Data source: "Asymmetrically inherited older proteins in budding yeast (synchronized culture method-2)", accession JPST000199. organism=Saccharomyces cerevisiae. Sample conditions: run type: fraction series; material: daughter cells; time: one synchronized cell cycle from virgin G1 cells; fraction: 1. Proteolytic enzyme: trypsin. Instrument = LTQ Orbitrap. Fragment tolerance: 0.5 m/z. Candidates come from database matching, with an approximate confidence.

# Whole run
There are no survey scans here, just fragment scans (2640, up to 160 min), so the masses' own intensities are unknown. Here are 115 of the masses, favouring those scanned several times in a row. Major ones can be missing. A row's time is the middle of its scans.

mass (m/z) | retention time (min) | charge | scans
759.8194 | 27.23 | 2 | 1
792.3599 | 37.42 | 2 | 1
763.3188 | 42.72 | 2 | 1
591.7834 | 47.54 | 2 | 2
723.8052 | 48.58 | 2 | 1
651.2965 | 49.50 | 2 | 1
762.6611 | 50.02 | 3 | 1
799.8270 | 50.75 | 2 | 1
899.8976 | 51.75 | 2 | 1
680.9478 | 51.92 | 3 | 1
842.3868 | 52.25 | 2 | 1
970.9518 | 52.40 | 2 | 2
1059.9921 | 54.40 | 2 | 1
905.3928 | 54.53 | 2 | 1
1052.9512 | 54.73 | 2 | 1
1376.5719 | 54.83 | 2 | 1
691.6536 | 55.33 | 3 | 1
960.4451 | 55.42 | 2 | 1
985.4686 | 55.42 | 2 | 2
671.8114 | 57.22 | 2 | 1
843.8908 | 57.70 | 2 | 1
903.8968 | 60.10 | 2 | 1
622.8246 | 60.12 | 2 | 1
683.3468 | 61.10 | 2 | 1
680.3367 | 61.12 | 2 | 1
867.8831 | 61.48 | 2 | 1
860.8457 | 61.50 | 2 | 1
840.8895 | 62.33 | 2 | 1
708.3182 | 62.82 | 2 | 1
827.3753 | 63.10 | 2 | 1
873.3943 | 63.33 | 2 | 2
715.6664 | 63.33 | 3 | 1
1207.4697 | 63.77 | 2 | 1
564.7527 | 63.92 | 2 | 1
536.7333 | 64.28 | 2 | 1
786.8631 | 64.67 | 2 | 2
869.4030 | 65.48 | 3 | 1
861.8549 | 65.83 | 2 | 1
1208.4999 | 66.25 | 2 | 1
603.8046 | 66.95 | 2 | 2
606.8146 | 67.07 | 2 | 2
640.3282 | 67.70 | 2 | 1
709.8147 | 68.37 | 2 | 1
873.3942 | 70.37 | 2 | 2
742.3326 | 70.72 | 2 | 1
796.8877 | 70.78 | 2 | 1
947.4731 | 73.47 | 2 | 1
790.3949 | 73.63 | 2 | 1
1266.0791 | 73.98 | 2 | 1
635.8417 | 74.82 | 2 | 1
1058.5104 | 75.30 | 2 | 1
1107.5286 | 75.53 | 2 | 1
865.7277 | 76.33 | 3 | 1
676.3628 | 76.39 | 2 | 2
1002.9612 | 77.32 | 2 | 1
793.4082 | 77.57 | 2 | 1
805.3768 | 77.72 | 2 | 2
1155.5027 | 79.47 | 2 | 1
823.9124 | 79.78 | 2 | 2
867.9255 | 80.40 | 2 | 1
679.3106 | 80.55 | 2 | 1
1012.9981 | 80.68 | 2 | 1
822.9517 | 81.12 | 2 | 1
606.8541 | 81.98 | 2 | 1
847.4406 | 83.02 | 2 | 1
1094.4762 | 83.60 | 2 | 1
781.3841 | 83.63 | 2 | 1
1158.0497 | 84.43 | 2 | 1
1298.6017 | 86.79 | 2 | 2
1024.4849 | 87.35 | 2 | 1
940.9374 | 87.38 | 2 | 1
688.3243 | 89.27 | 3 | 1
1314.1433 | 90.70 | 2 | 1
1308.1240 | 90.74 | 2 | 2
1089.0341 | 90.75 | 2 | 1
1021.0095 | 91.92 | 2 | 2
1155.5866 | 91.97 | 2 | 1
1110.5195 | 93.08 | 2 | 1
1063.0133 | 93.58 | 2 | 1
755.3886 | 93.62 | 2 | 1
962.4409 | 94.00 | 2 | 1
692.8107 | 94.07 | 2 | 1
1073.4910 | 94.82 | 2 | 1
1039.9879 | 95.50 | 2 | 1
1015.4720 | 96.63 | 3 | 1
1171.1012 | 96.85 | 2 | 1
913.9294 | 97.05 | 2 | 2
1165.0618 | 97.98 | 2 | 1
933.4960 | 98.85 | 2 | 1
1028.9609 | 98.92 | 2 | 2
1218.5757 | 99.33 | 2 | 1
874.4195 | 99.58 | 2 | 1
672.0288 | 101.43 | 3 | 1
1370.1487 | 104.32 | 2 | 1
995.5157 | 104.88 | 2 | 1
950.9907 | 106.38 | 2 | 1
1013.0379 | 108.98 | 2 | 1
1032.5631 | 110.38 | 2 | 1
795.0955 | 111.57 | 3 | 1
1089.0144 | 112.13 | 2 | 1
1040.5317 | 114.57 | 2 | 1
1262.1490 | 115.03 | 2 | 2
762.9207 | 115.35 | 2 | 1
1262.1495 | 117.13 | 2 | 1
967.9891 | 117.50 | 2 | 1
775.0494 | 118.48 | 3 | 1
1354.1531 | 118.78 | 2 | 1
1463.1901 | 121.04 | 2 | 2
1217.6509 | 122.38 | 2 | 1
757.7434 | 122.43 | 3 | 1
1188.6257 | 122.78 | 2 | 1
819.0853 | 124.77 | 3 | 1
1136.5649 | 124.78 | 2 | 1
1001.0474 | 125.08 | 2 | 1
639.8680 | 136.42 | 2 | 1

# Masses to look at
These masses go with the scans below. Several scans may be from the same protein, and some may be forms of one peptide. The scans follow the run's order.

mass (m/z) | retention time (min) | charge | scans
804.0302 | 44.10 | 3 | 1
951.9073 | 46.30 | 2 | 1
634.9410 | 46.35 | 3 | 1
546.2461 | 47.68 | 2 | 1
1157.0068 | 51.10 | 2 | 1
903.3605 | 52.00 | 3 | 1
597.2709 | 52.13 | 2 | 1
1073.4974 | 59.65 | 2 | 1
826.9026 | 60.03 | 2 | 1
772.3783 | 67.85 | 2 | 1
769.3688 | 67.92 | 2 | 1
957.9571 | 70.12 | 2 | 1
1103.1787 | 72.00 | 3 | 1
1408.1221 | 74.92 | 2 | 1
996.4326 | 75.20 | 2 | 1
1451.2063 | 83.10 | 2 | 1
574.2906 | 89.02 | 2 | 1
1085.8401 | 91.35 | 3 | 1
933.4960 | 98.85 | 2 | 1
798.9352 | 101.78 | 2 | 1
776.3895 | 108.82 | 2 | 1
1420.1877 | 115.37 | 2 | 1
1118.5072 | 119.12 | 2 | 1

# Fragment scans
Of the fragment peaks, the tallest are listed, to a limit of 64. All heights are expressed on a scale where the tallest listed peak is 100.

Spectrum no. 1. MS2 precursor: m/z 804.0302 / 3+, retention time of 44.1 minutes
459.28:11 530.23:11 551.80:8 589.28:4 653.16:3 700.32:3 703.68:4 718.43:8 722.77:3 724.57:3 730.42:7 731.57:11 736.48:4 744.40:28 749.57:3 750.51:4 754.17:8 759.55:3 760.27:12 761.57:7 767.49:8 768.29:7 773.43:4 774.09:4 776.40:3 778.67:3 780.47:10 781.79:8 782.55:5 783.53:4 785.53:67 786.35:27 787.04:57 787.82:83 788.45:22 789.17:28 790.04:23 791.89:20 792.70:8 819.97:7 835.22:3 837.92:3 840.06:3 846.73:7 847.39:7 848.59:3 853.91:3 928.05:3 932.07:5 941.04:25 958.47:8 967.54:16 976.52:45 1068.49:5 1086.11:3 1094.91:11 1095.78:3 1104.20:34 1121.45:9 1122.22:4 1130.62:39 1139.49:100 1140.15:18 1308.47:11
Annotated peaks:
- y5, 459.28
- y6, 530.23
- y8, 760.27
- y9, 847.39
- y14, 1308.47
- b5, 589.28
- b6, 718.43
- b14^2, 731.57
- b18^2, 941.04
- b19^2, 976.52
- b22^2, 1104.20
- b23^2, 1139.49
- b6-H2O, 700.32
- b19-H2O^2, 967.54
- b22-H2O^2, 1094.91
- b23-H2O^2, 1130.62
Possible peptides:
1. EKETTESPAETTTGTSTEAPSAAN	confident
Source protein: Multisite-specific tRNA:(cytosine-C(5))-methyltransferase (NCL1, P38205)

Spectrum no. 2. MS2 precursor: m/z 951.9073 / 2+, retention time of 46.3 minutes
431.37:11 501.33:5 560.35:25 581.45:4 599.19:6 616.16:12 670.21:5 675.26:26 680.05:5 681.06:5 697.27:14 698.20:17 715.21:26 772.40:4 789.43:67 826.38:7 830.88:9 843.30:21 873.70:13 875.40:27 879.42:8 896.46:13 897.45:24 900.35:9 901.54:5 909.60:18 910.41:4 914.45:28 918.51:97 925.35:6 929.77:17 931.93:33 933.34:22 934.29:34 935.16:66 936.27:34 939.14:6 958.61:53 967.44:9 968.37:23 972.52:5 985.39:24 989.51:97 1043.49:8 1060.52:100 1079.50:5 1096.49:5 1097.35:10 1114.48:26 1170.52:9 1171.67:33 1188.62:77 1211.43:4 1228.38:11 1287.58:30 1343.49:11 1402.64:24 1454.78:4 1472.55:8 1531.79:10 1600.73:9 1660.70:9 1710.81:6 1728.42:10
Annotated peaks:
- y3, 431.37
- y4, 560.35
- y5, 675.26
- y6, 789.43
- y7, 918.51
- y8, 989.51
- y9, 1060.52
- y10, 1188.62
- y11, 1287.58
- y12, 1402.64
- y13, 1531.79
- y14, 1660.70
- y14^2, 830.88
- b4, 501.33
- b5, 616.16
- b6, 715.21
- b7, 843.30
- b8, 914.45
- b9, 985.39
- b10, 1114.48
- b12, 1343.49
- b13, 1472.55
- b14, 1600.73
- y6-NH3, 772.40
- y7-H2O, 900.35
- y8-NH3, 972.52
- y9-NH3, 1043.49
- y10-H2O, 1170.52
- b5-NH3, 599.19
- b6-H2O, 697.27
- b6-NH3, 698.20
- b7-NH3, 826.38
- b8-H2O, 896.46
- b8-NH3, 897.45
- b9-H2O, 967.44
- b9-NH3, 968.37
- b10-H2O, 1096.49
- b11-NH3, 1211.43
- b13-H2O, 1454.78
- b15-H2O, 1710.81
- y7-H2O 13C, 901.54
Possible peptides:
1. NQEEDVQAAENDEQQR	confident
Source protein: Midasin (MDN1, Q12019)

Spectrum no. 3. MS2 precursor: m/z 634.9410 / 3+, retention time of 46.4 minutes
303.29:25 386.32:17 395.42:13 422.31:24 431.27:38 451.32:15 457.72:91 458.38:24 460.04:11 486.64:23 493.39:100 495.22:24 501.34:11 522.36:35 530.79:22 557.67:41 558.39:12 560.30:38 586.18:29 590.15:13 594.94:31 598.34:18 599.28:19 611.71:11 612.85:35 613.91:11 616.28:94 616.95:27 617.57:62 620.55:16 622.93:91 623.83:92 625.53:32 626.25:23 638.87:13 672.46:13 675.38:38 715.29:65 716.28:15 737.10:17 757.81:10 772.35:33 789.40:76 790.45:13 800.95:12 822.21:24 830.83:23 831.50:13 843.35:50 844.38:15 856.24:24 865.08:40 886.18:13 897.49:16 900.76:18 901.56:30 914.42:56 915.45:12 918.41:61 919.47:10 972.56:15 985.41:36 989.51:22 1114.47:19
Same neutral mass as scan 2, in a different charge state and at about the same time. Recurring here: scan 2's b10, y3, y4, y5, y6, y7, y8 and y14^2.
Annotated peaks:
- y2, 303.29
- y3, 431.27
- y4, 560.30
- y5, 675.38
- y6, 789.40
- y6^2, 395.42
- y7, 918.41
- y8, 989.51
- y8^2, 495.22
- y9^2, 530.79
- y10^2, 594.94
- y14^2, 830.83
- b4, 501.34
- b5, 616.28
- b6, 715.29
- b7, 843.35
- b8, 914.42
- b8^2, 457.72
- b9, 985.41
- b9^2, 493.39
- b10, 1114.47
- b10^2, 557.67
- b12^2, 672.46
- b13^2, 737.10
- b14^2, 800.95
- b15^2, 865.08
- b6 13C, 716.28
- y6 13C, 790.45
- b7 13C, 844.38
- b8 13C, 915.45
- y7 13C, 919.47
Possible peptides:
1. NQEEDVQAAENDEQQR	confident
Source protein: Midasin (MDN1, Q12019)

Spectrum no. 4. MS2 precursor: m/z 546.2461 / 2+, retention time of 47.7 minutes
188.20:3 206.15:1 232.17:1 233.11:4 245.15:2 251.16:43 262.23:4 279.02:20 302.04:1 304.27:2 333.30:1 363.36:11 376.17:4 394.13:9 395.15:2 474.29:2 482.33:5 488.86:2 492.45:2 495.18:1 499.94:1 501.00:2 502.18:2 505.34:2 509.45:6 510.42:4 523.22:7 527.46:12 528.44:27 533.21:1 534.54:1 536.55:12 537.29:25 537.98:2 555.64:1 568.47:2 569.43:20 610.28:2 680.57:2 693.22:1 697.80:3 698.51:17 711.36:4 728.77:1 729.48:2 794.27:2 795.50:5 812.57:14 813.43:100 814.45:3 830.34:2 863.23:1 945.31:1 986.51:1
Annotated peaks:
- y4, 482.33
- y5, 569.43
- y6, 698.51
- y7, 813.43
- y8^2, 488.86
- b2, 279.02
- b3, 394.13
- b4, 523.22
- b5, 610.28
- y7-H2O, 795.50
- b3-H2O, 376.17
- a2, 251.16
- precursor-H2O^2, 537.29
- b3 13C, 395.15
- y7 13C, 814.45
Possible peptides:
1. DYDESLTDK[+6.0201]	confident
Source protein: Hydroxymethylglutaryl-CoA synthase (ERG13, P54839)

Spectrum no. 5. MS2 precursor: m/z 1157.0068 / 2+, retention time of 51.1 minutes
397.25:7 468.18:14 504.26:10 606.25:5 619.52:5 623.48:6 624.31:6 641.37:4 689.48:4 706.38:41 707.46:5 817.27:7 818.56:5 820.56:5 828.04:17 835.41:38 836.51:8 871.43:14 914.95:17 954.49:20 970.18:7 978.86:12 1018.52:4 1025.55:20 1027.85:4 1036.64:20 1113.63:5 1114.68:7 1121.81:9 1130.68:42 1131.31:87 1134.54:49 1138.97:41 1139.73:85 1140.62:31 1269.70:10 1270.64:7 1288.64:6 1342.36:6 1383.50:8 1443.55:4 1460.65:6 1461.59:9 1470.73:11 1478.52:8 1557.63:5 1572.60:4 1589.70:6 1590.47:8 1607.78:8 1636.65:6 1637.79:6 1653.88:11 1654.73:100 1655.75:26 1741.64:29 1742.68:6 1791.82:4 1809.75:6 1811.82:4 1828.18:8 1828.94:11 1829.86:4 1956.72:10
Annotated peaks:
- y8, 954.49
- y9, 1025.55
- y10, 1140.62
- y11, 1269.70
- y12, 1383.50
- y13, 1470.73
- y14, 1557.63
- y15, 1654.73
- y15^2, 828.04
- y16, 1741.64
- y16^2, 871.43
- y17, 1828.94
- y17^2, 914.95
- y19, 1956.72
- y19^2, 978.86
- y20^2, 1036.64
- b13, 1288.64
- y15-H2O, 1636.65
- y17-NH3, 1811.82
- b4-NH3, 397.25
- b5-NH3, 468.18
- b7-H2O, 641.37
- y15 13C, 1655.75
- y16 13C, 1742.68
- y17 13C, 1829.86
Possible peptides:
1. QIDGASSPSSNEDALESDNNEK[+6.0201]	confident
Source protein: Polyamine transporter 3 (TPO3, Q06451)

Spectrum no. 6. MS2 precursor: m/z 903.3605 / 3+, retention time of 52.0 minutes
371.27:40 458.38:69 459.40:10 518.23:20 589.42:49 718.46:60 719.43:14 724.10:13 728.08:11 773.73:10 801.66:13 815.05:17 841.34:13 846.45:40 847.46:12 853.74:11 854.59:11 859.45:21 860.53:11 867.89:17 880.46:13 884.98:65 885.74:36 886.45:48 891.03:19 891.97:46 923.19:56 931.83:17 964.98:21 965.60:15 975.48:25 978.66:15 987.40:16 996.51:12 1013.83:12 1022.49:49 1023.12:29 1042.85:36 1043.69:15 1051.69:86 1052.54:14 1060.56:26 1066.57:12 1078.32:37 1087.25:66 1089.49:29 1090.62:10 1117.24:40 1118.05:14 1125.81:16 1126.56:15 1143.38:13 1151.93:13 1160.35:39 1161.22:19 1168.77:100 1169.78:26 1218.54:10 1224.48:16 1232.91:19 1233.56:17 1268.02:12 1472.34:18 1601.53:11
Annotated peaks:
- y3, 371.27
- y4, 458.38
- y5, 589.42
- y6, 718.46
- y7, 846.45
- y8, 975.48
- y9, 1089.49
- y10, 1218.54
- y14^2, 815.05
- y17^2, 964.98
- y18^2, 1022.49
- y19^2, 1087.25
- y20^2, 1168.77
- y21^2, 1232.91
- b16^2, 931.83
- b18^2, 1060.56
- b19^2, 1125.81
- b4-H2O, 518.23
- y4 13C, 459.40
- y6 13C, 719.43
- y7 13C, 847.46
- y9 13C, 1090.62
Possible peptides:
1. ENEYEDNGEHDSAENEQEMSPVR	confident
Source protein: Seventh homolog of septin 1 (SHS1, Q07657)

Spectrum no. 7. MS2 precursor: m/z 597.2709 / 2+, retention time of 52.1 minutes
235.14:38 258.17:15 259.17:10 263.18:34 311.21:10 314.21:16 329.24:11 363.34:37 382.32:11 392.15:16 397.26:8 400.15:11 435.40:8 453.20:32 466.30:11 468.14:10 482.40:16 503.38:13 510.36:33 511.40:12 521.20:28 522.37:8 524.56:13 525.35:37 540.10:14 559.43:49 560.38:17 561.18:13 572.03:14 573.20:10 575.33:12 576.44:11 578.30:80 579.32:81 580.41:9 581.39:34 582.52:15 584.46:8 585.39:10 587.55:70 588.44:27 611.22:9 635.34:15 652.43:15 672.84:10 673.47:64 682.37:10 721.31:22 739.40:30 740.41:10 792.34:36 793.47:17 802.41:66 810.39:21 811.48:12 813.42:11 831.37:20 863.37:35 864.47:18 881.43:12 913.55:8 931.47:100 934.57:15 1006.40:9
Annotated peaks:
- y3, 363.34
- y5, 559.43
- y6, 673.47
- y7, 802.41
- y8, 931.47
- y8^2, 466.30
- b2, 263.18
- b3, 392.15
- b4, 521.20
- b5, 635.34
- b7, 831.37
- y2-H2O, 258.17
- y8-H2O, 913.55
- b7-H2O, 813.42
- a2, 235.14
- b4 13C, 522.37
- y5 13C, 560.38
Possible peptides:
1. DFEENPVSEK	confident
Source protein: Carnitine O-acetyltransferase YAT2 (YAT2, P40017)

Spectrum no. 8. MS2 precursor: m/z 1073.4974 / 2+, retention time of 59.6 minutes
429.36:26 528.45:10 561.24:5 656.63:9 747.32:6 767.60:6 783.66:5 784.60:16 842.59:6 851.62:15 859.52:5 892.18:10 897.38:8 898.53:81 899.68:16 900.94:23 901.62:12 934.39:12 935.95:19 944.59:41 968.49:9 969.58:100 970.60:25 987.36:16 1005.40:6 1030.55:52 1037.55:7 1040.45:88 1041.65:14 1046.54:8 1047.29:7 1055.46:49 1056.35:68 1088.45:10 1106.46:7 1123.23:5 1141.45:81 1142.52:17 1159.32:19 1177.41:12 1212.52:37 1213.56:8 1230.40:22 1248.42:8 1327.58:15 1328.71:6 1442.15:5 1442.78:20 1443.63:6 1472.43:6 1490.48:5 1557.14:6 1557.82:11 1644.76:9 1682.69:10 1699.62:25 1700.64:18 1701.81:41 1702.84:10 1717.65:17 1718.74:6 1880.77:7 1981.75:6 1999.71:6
Annotated peaks:
- y3, 429.36
- y4, 528.45
- y5, 656.63
- y6, 784.60
- y7, 898.53
- y8, 969.58
- y9, 1040.45
- y10, 1141.45
- y11, 1212.52
- y12, 1327.58
- y13, 1442.78
- y14, 1557.82
- y15, 1644.76
- y16, 1701.81
- y16^2, 851.62
- y17^2, 900.94
- y18^2, 944.59
- b9, 934.39
- b10, 1005.40
- b11, 1106.46
- b12, 1177.41
- b13, 1248.42
- b15, 1490.48
- b17, 1717.65
- b18, 1880.77
- y6-NH3, 767.60
- y16-H2O^2, 842.59
- y17-H2O^2, 892.18
- b10-H2O, 987.36
- b11-H2O, 1088.45
- b12-H2O, 1159.32
- b13-H2O, 1230.40
- b15-H2O, 1472.43
- b17-H2O, 1699.62
- a6, 561.24
- y7 13C, 899.68
- y8 13C, 970.60
- y10 13C, 1142.52
- y11 13C, 1213.56
- y12 13C, 1328.71
- y13 13C, 1443.63
- b17-H2O 13C, 1700.64
- y16 13C, 1702.84
- b17 13C, 1718.74
Possible peptides:
1. EESVGSDDDATAANQQVYLK[+6.0201]	confident
Source protein: Protein arginine N-methyltransferase 2 (RMT2, Q03305)

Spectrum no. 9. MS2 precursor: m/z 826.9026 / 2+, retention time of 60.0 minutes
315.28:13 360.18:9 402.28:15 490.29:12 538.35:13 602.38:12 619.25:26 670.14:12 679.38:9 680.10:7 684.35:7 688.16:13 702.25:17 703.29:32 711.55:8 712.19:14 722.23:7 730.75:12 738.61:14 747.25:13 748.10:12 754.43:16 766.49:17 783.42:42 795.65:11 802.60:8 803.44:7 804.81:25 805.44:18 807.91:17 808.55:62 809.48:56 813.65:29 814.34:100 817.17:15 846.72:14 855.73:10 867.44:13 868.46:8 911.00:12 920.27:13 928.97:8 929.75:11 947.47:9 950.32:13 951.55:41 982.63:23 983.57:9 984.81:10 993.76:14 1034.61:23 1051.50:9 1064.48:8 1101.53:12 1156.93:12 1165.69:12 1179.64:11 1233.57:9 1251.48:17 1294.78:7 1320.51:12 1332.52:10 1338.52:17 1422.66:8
Annotated peaks:
- y9, 951.55
- y10, 1064.48
- y11, 1179.64
- y12, 1294.78
- y13, 1422.66
- y13^2, 712.19
- b6, 702.25
- b12, 1332.52
- b6-H2O, 684.35
Possible peptides:
1. TEQDDILETEASPAK[+6.0201]	likely
Source protein: Clathrin light chain (CLC1, P17891), if the peptide is right

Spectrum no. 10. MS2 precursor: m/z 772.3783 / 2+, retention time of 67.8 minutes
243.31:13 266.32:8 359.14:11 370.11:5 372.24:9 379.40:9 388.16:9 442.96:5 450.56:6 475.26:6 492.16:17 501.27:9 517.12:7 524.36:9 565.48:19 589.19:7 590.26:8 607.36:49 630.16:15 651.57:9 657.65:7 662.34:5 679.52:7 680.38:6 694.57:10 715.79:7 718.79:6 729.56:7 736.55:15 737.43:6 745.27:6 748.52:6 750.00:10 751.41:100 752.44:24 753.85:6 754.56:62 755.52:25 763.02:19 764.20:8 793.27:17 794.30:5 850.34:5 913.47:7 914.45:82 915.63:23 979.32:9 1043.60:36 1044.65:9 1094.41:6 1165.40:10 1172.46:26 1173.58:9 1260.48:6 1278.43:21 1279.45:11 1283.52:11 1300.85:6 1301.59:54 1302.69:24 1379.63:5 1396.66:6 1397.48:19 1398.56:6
Annotated peaks:
- y2, 266.32
- y3, 379.40
- y5, 565.48
- y6, 694.57
- y7, 751.41
- y8, 914.45
- y9, 1043.60
- y10, 1172.46
- y11, 1301.59
- y11^2, 651.57
- y12^2, 715.79
- b2, 243.31
- b3, 372.24
- b4, 501.27
- b5, 630.16
- b6, 793.27
- b7, 850.34
- b8, 979.32
- b9, 1094.41
- b10, 1165.40
- b11, 1278.43
- y11-H2O, 1283.52
- b11-H2O, 1260.48
- y7 13C, 752.44
- b6 13C, 794.30
- y8 13C, 915.63
- y9 13C, 1044.65
- y10 13C, 1173.58
- b11 13C, 1279.45
- y11 13C, 1302.69
Possible peptides:
1. IEEEEYGEDAILK[+6.0201]	confident
Source protein: COX assembly mitochondrial protein 2 (CMC2, Q3E7A4)

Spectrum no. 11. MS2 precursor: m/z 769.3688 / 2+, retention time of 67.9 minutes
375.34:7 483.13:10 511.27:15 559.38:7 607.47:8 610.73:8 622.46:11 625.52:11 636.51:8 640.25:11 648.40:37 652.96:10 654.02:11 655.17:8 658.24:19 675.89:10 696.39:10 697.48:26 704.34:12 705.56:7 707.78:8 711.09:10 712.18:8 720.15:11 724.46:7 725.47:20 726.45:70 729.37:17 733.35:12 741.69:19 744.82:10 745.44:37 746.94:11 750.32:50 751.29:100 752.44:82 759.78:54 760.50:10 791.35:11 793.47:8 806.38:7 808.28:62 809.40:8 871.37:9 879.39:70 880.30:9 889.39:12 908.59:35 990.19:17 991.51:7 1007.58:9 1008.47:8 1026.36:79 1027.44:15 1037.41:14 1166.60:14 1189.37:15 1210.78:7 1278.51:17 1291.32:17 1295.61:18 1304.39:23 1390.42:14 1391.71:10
Compared with scan 10, this peptide measures about 6.02 Da lighter. The peaks in common include that scan's b6 and b11. Moved by the same mass: that scan's y5 to 559.38, y7 to 745.44, y8 to 908.59, y9 to 1037.41, y10 to 1166.60.
Annotated peaks:
- y5, 559.38
- y7, 745.44
- y8, 908.59
- y9, 1037.41
- y10, 1166.60
- y11, 1295.61
- y11^2, 648.40
- b6, 793.47
- b11, 1278.51
- b12, 1391.71
- precursor-H2O^2, 760.50
Possible peptides:
1. IEEEEYGEDAILK	probable
Source protein: COX assembly mitochondrial protein 2 (CMC2, Q3E7A4)

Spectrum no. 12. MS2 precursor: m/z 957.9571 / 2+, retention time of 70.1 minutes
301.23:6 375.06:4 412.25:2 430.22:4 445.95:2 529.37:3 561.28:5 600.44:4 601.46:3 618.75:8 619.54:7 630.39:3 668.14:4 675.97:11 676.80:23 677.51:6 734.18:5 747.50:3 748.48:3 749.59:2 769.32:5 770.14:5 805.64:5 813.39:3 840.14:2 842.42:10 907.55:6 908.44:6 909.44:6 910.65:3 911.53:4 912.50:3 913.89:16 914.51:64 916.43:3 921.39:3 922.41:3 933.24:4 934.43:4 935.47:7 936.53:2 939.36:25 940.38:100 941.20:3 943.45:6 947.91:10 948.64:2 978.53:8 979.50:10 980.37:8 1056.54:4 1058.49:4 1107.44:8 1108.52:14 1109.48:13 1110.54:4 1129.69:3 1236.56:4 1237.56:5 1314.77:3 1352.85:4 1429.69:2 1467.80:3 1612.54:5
Annotated peaks:
- y3, 375.06
- y5, 561.28
- y8, 842.42
- y9, 943.45
- y10, 1058.49
- y11, 1129.69
- y13, 1314.77
- y14, 1429.69
- b7-NH3, 769.32
Possible peptides:
1. QDEIDNAADTPALSVAER	probable
Source protein: DNA polymerase alpha catalytic subunit A (POL1, P13382)

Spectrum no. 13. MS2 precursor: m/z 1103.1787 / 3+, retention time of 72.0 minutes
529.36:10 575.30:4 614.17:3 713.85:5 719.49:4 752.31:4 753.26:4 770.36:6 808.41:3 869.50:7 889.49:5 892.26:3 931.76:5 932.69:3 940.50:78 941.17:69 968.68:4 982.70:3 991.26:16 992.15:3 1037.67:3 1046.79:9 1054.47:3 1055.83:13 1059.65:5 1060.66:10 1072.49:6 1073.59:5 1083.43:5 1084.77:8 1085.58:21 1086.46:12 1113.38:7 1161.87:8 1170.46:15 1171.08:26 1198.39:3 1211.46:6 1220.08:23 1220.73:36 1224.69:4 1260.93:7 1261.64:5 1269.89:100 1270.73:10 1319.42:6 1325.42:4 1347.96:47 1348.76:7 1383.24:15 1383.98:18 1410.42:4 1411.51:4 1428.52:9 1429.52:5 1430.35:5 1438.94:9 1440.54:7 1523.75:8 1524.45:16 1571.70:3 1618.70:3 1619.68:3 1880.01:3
Annotated peaks:
- y7, 719.49
- y10, 1072.49
- y16^2, 892.26
- y17, 1880.01
- y17^2, 940.50
- y18^2, 991.26
- y19^2, 1055.83
- y22^2, 1220.08
- y23^2, 1269.89
- y24^2, 1319.42
- y25^2, 1347.96
- y26^2, 1383.24
- b6, 614.17
- b8, 770.36
- b9, 869.50
- b10, 968.68
- b11, 1083.43
- b12, 1198.39
- b14, 1428.52
- b29^2, 1523.75
- y10-H2O, 1054.47
- b8-H2O, 752.31
- y29^3 or y19-H2O^2, 1046.79
- y21^2 or y11-NH3, 1170.46
- y10 13C, 1073.59
- b14 13C, 1429.52
Possible peptides:
1. IGDEQAGVVVDDETPPLEQQDSHESLAADSR	confident
Source protein: AMP deaminase (AMD1, P15274)

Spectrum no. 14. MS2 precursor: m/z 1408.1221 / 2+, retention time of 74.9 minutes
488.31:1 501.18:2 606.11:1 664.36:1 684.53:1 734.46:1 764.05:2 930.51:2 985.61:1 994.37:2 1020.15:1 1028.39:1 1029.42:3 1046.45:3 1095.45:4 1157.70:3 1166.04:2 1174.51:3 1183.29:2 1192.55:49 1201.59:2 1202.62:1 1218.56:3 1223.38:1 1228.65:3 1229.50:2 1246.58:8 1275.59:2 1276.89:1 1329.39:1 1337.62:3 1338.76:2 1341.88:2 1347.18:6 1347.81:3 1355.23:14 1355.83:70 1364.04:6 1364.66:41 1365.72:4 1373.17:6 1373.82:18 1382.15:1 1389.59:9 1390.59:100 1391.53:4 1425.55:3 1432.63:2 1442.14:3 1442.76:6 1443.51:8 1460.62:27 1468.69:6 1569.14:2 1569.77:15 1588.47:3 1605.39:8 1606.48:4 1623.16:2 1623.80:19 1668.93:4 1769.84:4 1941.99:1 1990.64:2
Annotated peaks:
- y9, 1095.45
- y10, 1192.55
- y11, 1355.83
- y12, 1468.69
- y13, 1569.77
- y14, 1668.93
- y15, 1769.84
- y20^2, 1166.04
- b9, 1046.45
- b11, 1246.58
- b12, 1347.81
- b13, 1460.62
- b14, 1623.80
- y10-H2O, 1174.51
- y11-H2O, 1337.62
- b9-NH3, 1029.42
- b11-H2O, 1228.65
- b13-H2O, 1442.76
- a11, 1218.56
- y11-H2O 13C, 1338.76
Possible peptides:
1. IQENYEPGDTVTIYPC[+57.0215]NTDEDVSR	probable
Source protein: NADPH-dependent diflavin oxidoreductase 1 (TAH18, Q12181)

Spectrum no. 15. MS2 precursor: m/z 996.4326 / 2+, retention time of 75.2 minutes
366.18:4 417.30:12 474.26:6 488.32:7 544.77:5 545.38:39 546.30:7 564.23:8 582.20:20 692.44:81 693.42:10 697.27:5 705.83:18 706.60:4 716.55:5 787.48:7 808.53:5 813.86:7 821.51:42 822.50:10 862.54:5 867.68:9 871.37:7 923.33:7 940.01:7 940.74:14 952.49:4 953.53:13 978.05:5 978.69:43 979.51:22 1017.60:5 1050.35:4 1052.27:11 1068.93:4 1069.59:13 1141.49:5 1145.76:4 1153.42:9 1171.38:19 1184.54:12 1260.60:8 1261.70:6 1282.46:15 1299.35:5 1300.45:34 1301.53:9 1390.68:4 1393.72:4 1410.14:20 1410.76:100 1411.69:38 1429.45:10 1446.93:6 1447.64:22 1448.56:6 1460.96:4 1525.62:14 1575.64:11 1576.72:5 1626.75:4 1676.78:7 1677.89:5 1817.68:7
Annotated peaks:
- y8, 940.74
- y9, 1069.59
- y10, 1184.54
- y12, 1410.76
- y12^2, 705.83
- y13, 1525.62
- y14, 1626.75
- y14^2, 813.86
- y15^2, 871.37
- b3, 366.18
- b5, 582.20
- b7, 808.53
- b8, 923.33
- b9, 1052.27
- y12-NH3, 1393.72
- y15-H2O^2, 862.54
- b5-H2O, 564.23
- y12 13C, 1411.69
Possible peptides:
1. SYDTDPEDELEFGANQR[+6.0201]	confident
Source protein: Ino eighty subunit 1 (IES1, P43579)

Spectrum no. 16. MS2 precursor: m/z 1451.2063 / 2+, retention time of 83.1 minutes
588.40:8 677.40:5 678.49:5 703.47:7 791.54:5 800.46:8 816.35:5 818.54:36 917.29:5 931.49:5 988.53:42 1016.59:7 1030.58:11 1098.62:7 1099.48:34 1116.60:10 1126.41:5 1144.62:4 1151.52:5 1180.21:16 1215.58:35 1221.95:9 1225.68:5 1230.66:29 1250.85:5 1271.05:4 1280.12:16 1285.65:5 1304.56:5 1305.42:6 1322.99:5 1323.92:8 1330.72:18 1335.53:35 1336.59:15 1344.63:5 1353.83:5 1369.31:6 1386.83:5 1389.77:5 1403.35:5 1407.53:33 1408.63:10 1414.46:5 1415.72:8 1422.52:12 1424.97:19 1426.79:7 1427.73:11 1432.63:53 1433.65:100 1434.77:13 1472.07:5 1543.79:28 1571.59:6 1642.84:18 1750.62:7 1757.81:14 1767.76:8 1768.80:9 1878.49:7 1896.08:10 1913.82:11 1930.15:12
Annotated peaks:
- y5, 588.40
- y6, 703.47
- y7, 818.54
- y8, 931.49
- y9, 988.53
- y10, 1116.60
- y11, 1215.58
- y12, 1330.72
- y14, 1543.79
- y15, 1642.84
- y16, 1757.81
- y23^2, 1151.52
- y24^2, 1180.21
- y25^2, 1230.66
- y26^2, 1280.12
- b13, 1144.62
- b17, 1571.59
- b20, 1913.82
- y7-H2O, 800.46
- y10-H2O, 1098.62
- y10-NH3, 1099.48
- y13-H2O, 1426.79
- y13-NH3, 1427.73
- b13-H2O, 1126.41
- b19-H2O, 1767.76
Possible peptides:
1. QTIVTGGGSGNGDDVVNDVQGIDDVQTIK	confident
Source protein: Ribonuclease P/MRP protein subunit RPP1 (RPP1, P38786)

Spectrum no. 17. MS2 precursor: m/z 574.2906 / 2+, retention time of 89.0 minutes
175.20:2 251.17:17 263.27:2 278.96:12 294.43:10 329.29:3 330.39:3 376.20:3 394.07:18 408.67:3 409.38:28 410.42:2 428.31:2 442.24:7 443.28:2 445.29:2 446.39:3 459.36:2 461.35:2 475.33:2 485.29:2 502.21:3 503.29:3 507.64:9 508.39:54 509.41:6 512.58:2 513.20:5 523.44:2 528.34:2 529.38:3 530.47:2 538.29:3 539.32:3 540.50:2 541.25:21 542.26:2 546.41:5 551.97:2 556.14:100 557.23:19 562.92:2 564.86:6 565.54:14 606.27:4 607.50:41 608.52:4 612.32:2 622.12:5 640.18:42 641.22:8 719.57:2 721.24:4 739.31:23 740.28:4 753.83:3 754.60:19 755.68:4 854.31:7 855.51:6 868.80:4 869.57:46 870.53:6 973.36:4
Annotated peaks:
- y2, 294.43
- y3, 409.38
- y4, 508.39
- y5, 607.50
- y6, 754.60
- y7, 869.57
- b2, 278.96
- b3, 394.07
- b4, 541.25
- b5, 640.18
- b6, 739.31
- b7, 854.31
- b3-H2O, 376.20
- b6-H2O, 721.24
- a2, 251.17
- a5, 612.32
- precursor-H2O^2, 565.54
- y3 13C, 410.42
- y4 13C, 509.41
- b4 13C, 542.26
- y5 13C, 608.52
- b5 13C, 641.22
- b6 13C, 740.28
- y6 13C, 755.68
- y7 13C, 870.53
Possible peptides:
1. DYDFVVDLR[+6.0201]	confident
Source protein: U3 small nucleolar RNA-associated protein 22 (UTP22, P53254)

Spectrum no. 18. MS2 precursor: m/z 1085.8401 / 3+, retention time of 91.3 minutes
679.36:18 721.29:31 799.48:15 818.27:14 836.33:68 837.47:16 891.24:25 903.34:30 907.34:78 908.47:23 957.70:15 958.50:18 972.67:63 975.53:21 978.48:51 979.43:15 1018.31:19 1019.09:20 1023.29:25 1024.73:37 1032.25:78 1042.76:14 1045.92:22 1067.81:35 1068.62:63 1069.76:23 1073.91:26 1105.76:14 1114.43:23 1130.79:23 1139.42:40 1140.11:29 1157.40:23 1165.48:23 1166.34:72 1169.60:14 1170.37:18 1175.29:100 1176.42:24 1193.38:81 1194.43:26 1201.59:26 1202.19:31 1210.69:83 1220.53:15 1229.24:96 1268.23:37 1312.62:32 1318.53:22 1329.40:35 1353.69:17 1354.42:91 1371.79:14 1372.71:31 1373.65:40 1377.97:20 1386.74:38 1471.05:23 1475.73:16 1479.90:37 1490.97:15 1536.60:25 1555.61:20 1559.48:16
Annotated peaks:
- y12, 1312.62
- y13, 1475.73
- y18^2, 1045.92
- y19^2, 1114.43
- y21^2, 1229.24
- y23^2, 1329.40
- y24^2, 1386.74
- y26^2, 1479.90
- y27^2, 1536.60
- y27^3, 1024.73
- b8, 799.48
- b11, 1165.48
- b16^2, 891.24
- b17^2, 972.67
Possible peptides:
1. AIIDADSITQHPDFQQYLNTAADTDDNEK[+6.0201]	probable
Source protein: DNA-binding protein REB1 (REB1, P21538)

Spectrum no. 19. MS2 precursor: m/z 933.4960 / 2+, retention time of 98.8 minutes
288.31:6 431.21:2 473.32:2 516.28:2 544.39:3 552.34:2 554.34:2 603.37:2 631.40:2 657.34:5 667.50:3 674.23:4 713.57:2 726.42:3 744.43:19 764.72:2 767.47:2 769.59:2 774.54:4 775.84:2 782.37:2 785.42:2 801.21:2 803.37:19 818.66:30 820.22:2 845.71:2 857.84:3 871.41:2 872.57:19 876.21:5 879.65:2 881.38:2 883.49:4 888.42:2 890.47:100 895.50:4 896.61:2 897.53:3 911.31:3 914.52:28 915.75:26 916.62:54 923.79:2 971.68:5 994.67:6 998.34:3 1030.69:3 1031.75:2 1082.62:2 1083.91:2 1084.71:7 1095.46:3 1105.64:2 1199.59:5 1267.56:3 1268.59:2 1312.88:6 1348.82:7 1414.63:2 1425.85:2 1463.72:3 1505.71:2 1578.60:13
Annotated peaks:
- y2, 288.31
- y6, 744.43
- y7, 872.57
- y8, 971.68
- y9, 1084.71
- y10, 1199.59
- y11, 1312.88
- y14^2, 818.66
- y15^2, 876.21
- b6, 667.50
- b7, 782.37
- b8, 895.50
- b9, 994.67
- b12, 1348.82
- b13, 1463.72
- b14, 1578.60
- y6-H2O, 726.42
- b8 13C, 896.61
Possible peptides:
1. DDPLILDLVKPEDDIR	confident
Source protein: U3 small nucleolar RNA-associated protein 22 (UTP22, P53254)

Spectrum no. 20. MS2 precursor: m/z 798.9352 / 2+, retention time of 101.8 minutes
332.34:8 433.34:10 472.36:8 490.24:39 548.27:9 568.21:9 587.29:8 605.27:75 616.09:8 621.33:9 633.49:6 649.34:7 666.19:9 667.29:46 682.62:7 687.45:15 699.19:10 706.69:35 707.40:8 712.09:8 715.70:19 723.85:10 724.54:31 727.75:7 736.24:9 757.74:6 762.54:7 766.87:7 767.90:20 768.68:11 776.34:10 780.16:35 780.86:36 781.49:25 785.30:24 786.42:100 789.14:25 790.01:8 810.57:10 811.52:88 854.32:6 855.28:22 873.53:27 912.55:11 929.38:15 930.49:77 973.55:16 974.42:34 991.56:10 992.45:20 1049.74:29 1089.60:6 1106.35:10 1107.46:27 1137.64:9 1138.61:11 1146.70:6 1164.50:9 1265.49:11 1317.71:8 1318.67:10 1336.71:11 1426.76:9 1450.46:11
Annotated peaks: no assignments
Possible peptides: no reliable match

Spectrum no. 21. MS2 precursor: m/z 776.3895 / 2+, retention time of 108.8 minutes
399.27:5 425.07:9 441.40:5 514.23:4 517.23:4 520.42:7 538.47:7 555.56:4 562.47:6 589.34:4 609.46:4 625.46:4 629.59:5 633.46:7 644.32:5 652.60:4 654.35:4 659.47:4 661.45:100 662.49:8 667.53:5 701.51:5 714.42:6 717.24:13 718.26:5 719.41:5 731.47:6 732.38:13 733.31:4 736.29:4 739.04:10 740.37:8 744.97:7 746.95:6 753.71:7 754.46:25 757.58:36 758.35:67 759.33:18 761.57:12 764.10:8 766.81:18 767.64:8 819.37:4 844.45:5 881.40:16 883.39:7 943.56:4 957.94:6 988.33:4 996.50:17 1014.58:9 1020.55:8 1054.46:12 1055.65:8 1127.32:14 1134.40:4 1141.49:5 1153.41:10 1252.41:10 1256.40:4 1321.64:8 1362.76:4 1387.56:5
Annotated peaks:
- y3, 425.07
- y9, 1054.46
- y10, 1153.41
- y11, 1252.41
- b4, 399.27
- b10, 1014.58
- b11, 1127.32
- y7-H2O, 819.37
- b10-H2O, 996.50
- b13-H2O, 1387.56
- y9 13C, 1055.65
Possible peptides:
1. DAIVVC[+57.0215]GDIAIYDK	probable
Source protein: Hydroxymethylglutaryl-CoA synthase (ERG13, P54839)

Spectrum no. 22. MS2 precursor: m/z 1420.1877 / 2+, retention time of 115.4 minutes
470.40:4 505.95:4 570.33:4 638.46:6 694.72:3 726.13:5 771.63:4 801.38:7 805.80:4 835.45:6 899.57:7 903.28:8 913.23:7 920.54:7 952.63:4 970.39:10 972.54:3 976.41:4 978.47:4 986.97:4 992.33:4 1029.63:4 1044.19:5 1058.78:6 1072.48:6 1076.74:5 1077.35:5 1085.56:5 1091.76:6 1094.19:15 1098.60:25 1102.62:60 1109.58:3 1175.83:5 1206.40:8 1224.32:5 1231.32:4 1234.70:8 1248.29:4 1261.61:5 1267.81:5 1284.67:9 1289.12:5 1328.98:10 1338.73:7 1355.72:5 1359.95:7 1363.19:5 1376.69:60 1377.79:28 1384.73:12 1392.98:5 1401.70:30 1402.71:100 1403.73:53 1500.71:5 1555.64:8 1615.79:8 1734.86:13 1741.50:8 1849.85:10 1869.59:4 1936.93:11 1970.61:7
Annotated peaks:
- y4, 470.40
- y8, 899.57
- y9, 970.39
- y11, 1098.60
- y13, 1284.67
- y15, 1500.71
- y16, 1615.79
- y18, 1849.85
- y19, 1936.93
- y22^2, 1102.62
- y25^2, 1289.12
- b8, 903.28
- b10, 1077.35
- b14, 1555.64
- b9-H2O, 972.54
- b11-H2O, 1206.40
Possible peptides:
1. FDMLEPGLSSFDTDSVGAANSLDPLLK	probable
Source protein: Guanosine-diphosphatase (GDA1, P32621)

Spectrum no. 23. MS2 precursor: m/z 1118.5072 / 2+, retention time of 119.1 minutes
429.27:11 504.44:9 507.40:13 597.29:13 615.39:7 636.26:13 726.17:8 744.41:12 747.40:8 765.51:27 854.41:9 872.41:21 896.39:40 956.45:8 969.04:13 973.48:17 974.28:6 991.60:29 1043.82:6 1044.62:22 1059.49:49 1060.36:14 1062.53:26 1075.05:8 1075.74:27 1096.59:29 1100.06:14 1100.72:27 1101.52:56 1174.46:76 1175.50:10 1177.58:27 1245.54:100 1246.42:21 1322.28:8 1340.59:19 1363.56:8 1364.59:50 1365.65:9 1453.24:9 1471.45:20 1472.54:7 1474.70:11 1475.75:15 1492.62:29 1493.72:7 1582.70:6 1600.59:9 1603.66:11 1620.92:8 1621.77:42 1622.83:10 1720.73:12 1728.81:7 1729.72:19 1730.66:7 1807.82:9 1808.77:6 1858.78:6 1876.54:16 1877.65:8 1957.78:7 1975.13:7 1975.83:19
Annotated peaks:
- y11, 1364.59
- y12, 1492.62
- y13, 1621.77
- y14, 1720.73
- y15, 1807.82
- y16^2, 969.04
- y18^2, 1075.05
- b4, 429.27
- b6, 615.39
- b7, 744.41
- b8, 872.41
- y12-H2O, 1474.70
- y12-NH3, 1475.75
- y13-H2O, 1603.66
- b6-H2O, 597.29
- b7-H2O, 726.17
- b8-H2O, 854.41
- y11 13C, 1365.65
- y12 13C, 1493.72
- y13 13C, 1622.83
- y15 13C, 1808.77
Possible peptides:
1. SPDESVEQLADYMEEFVNK[+6.0201]	probable
Source protein: Glycogen [starch] synthase isoform 1 (GSY1, P23337)

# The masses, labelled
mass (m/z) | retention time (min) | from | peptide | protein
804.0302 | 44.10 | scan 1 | EKETTESPAETTTGTSTEAPSAAN | NCL1
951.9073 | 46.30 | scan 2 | NQEEDVQAAENDEQQR | MDN1
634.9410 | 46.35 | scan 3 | NQEEDVQAAENDEQQR | MDN1
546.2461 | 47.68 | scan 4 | DYDESLTDK[+6.0201] | ERG13
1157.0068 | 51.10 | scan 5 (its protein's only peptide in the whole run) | QIDGASSPSSNEDALESDNNEK[+6.0201] | TPO3 (rests on one peptide)
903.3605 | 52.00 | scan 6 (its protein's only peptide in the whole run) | ENEYEDNGEHDSAENEQEMSPVR | SHS1 (rests on one peptide)
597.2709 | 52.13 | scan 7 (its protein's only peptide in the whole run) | DFEENPVSEK | YAT2 (rests on one peptide)
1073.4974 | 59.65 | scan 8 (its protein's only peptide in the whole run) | EESVGSDDDATAANQQVYLK[+6.0201] | RMT2 (rests on one peptide)
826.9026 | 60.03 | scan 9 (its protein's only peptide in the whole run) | TEQDDILETEASPAK[+6.0201] (uncertain) | CLC1, if the peptide is right (rests on one peptide)
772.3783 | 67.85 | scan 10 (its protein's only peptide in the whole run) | IEEEEYGEDAILK[+6.0201] | CMC2 (rests on one peptide)
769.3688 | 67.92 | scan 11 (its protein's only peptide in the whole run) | IEEEEYGEDAILK | CMC2 (rests on one peptide)
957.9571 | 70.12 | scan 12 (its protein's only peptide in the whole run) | QDEIDNAADTPALSVAER | POL1 (rests on one peptide)
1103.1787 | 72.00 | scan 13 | IGDEQAGVVVDDETPPLEQQDSHESLAADSR | AMD1
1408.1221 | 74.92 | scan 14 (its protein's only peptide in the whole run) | IQENYEPGDTVTIYPC[+57.0215]NTDEDVSR | TAH18 (rests on one peptide)
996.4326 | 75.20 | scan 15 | SYDTDPEDELEFGANQR[+6.0201] | IES1
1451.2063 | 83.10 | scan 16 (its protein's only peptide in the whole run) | QTIVTGGGSGNGDDVVNDVQGIDDVQTIK | RPP1 (rests on one peptide)
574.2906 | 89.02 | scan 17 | DYDFVVDLR[+6.0201] | UTP22
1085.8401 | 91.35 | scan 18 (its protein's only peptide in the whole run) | AIIDADSITQHPDFQQYLNTAADTDDNEK[+6.0201] | REB1 (rests on one peptide)
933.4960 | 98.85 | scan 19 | DDPLILDLVKPEDDIR | UTP22
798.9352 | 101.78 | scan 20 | unlabelled | -
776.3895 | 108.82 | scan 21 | DAIVVC[+57.0215]GDIAIYDK | ERG13
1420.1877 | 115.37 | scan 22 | FDMLEPGLSSFDTDSVGAANSLDPLLK | GDA1
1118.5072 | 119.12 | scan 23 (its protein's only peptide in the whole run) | SPDESVEQLADYMEEFVNK[+6.0201] | GSY1 (rests on one peptide)

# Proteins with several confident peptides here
- Scans 4 and 21: 2 peptides of Hydroxymethylglutaryl-CoA synthase (ERG13, P54839). These scans cover residues 182-195 and 333-341 of its 491 residues.
- Scans 17 and 19: 2 peptides of U3 small nucleolar RNA-associated protein 22 (UTP22, P53254). These scans cover residues 972-987 and 1095-1103 of its 1237 residues.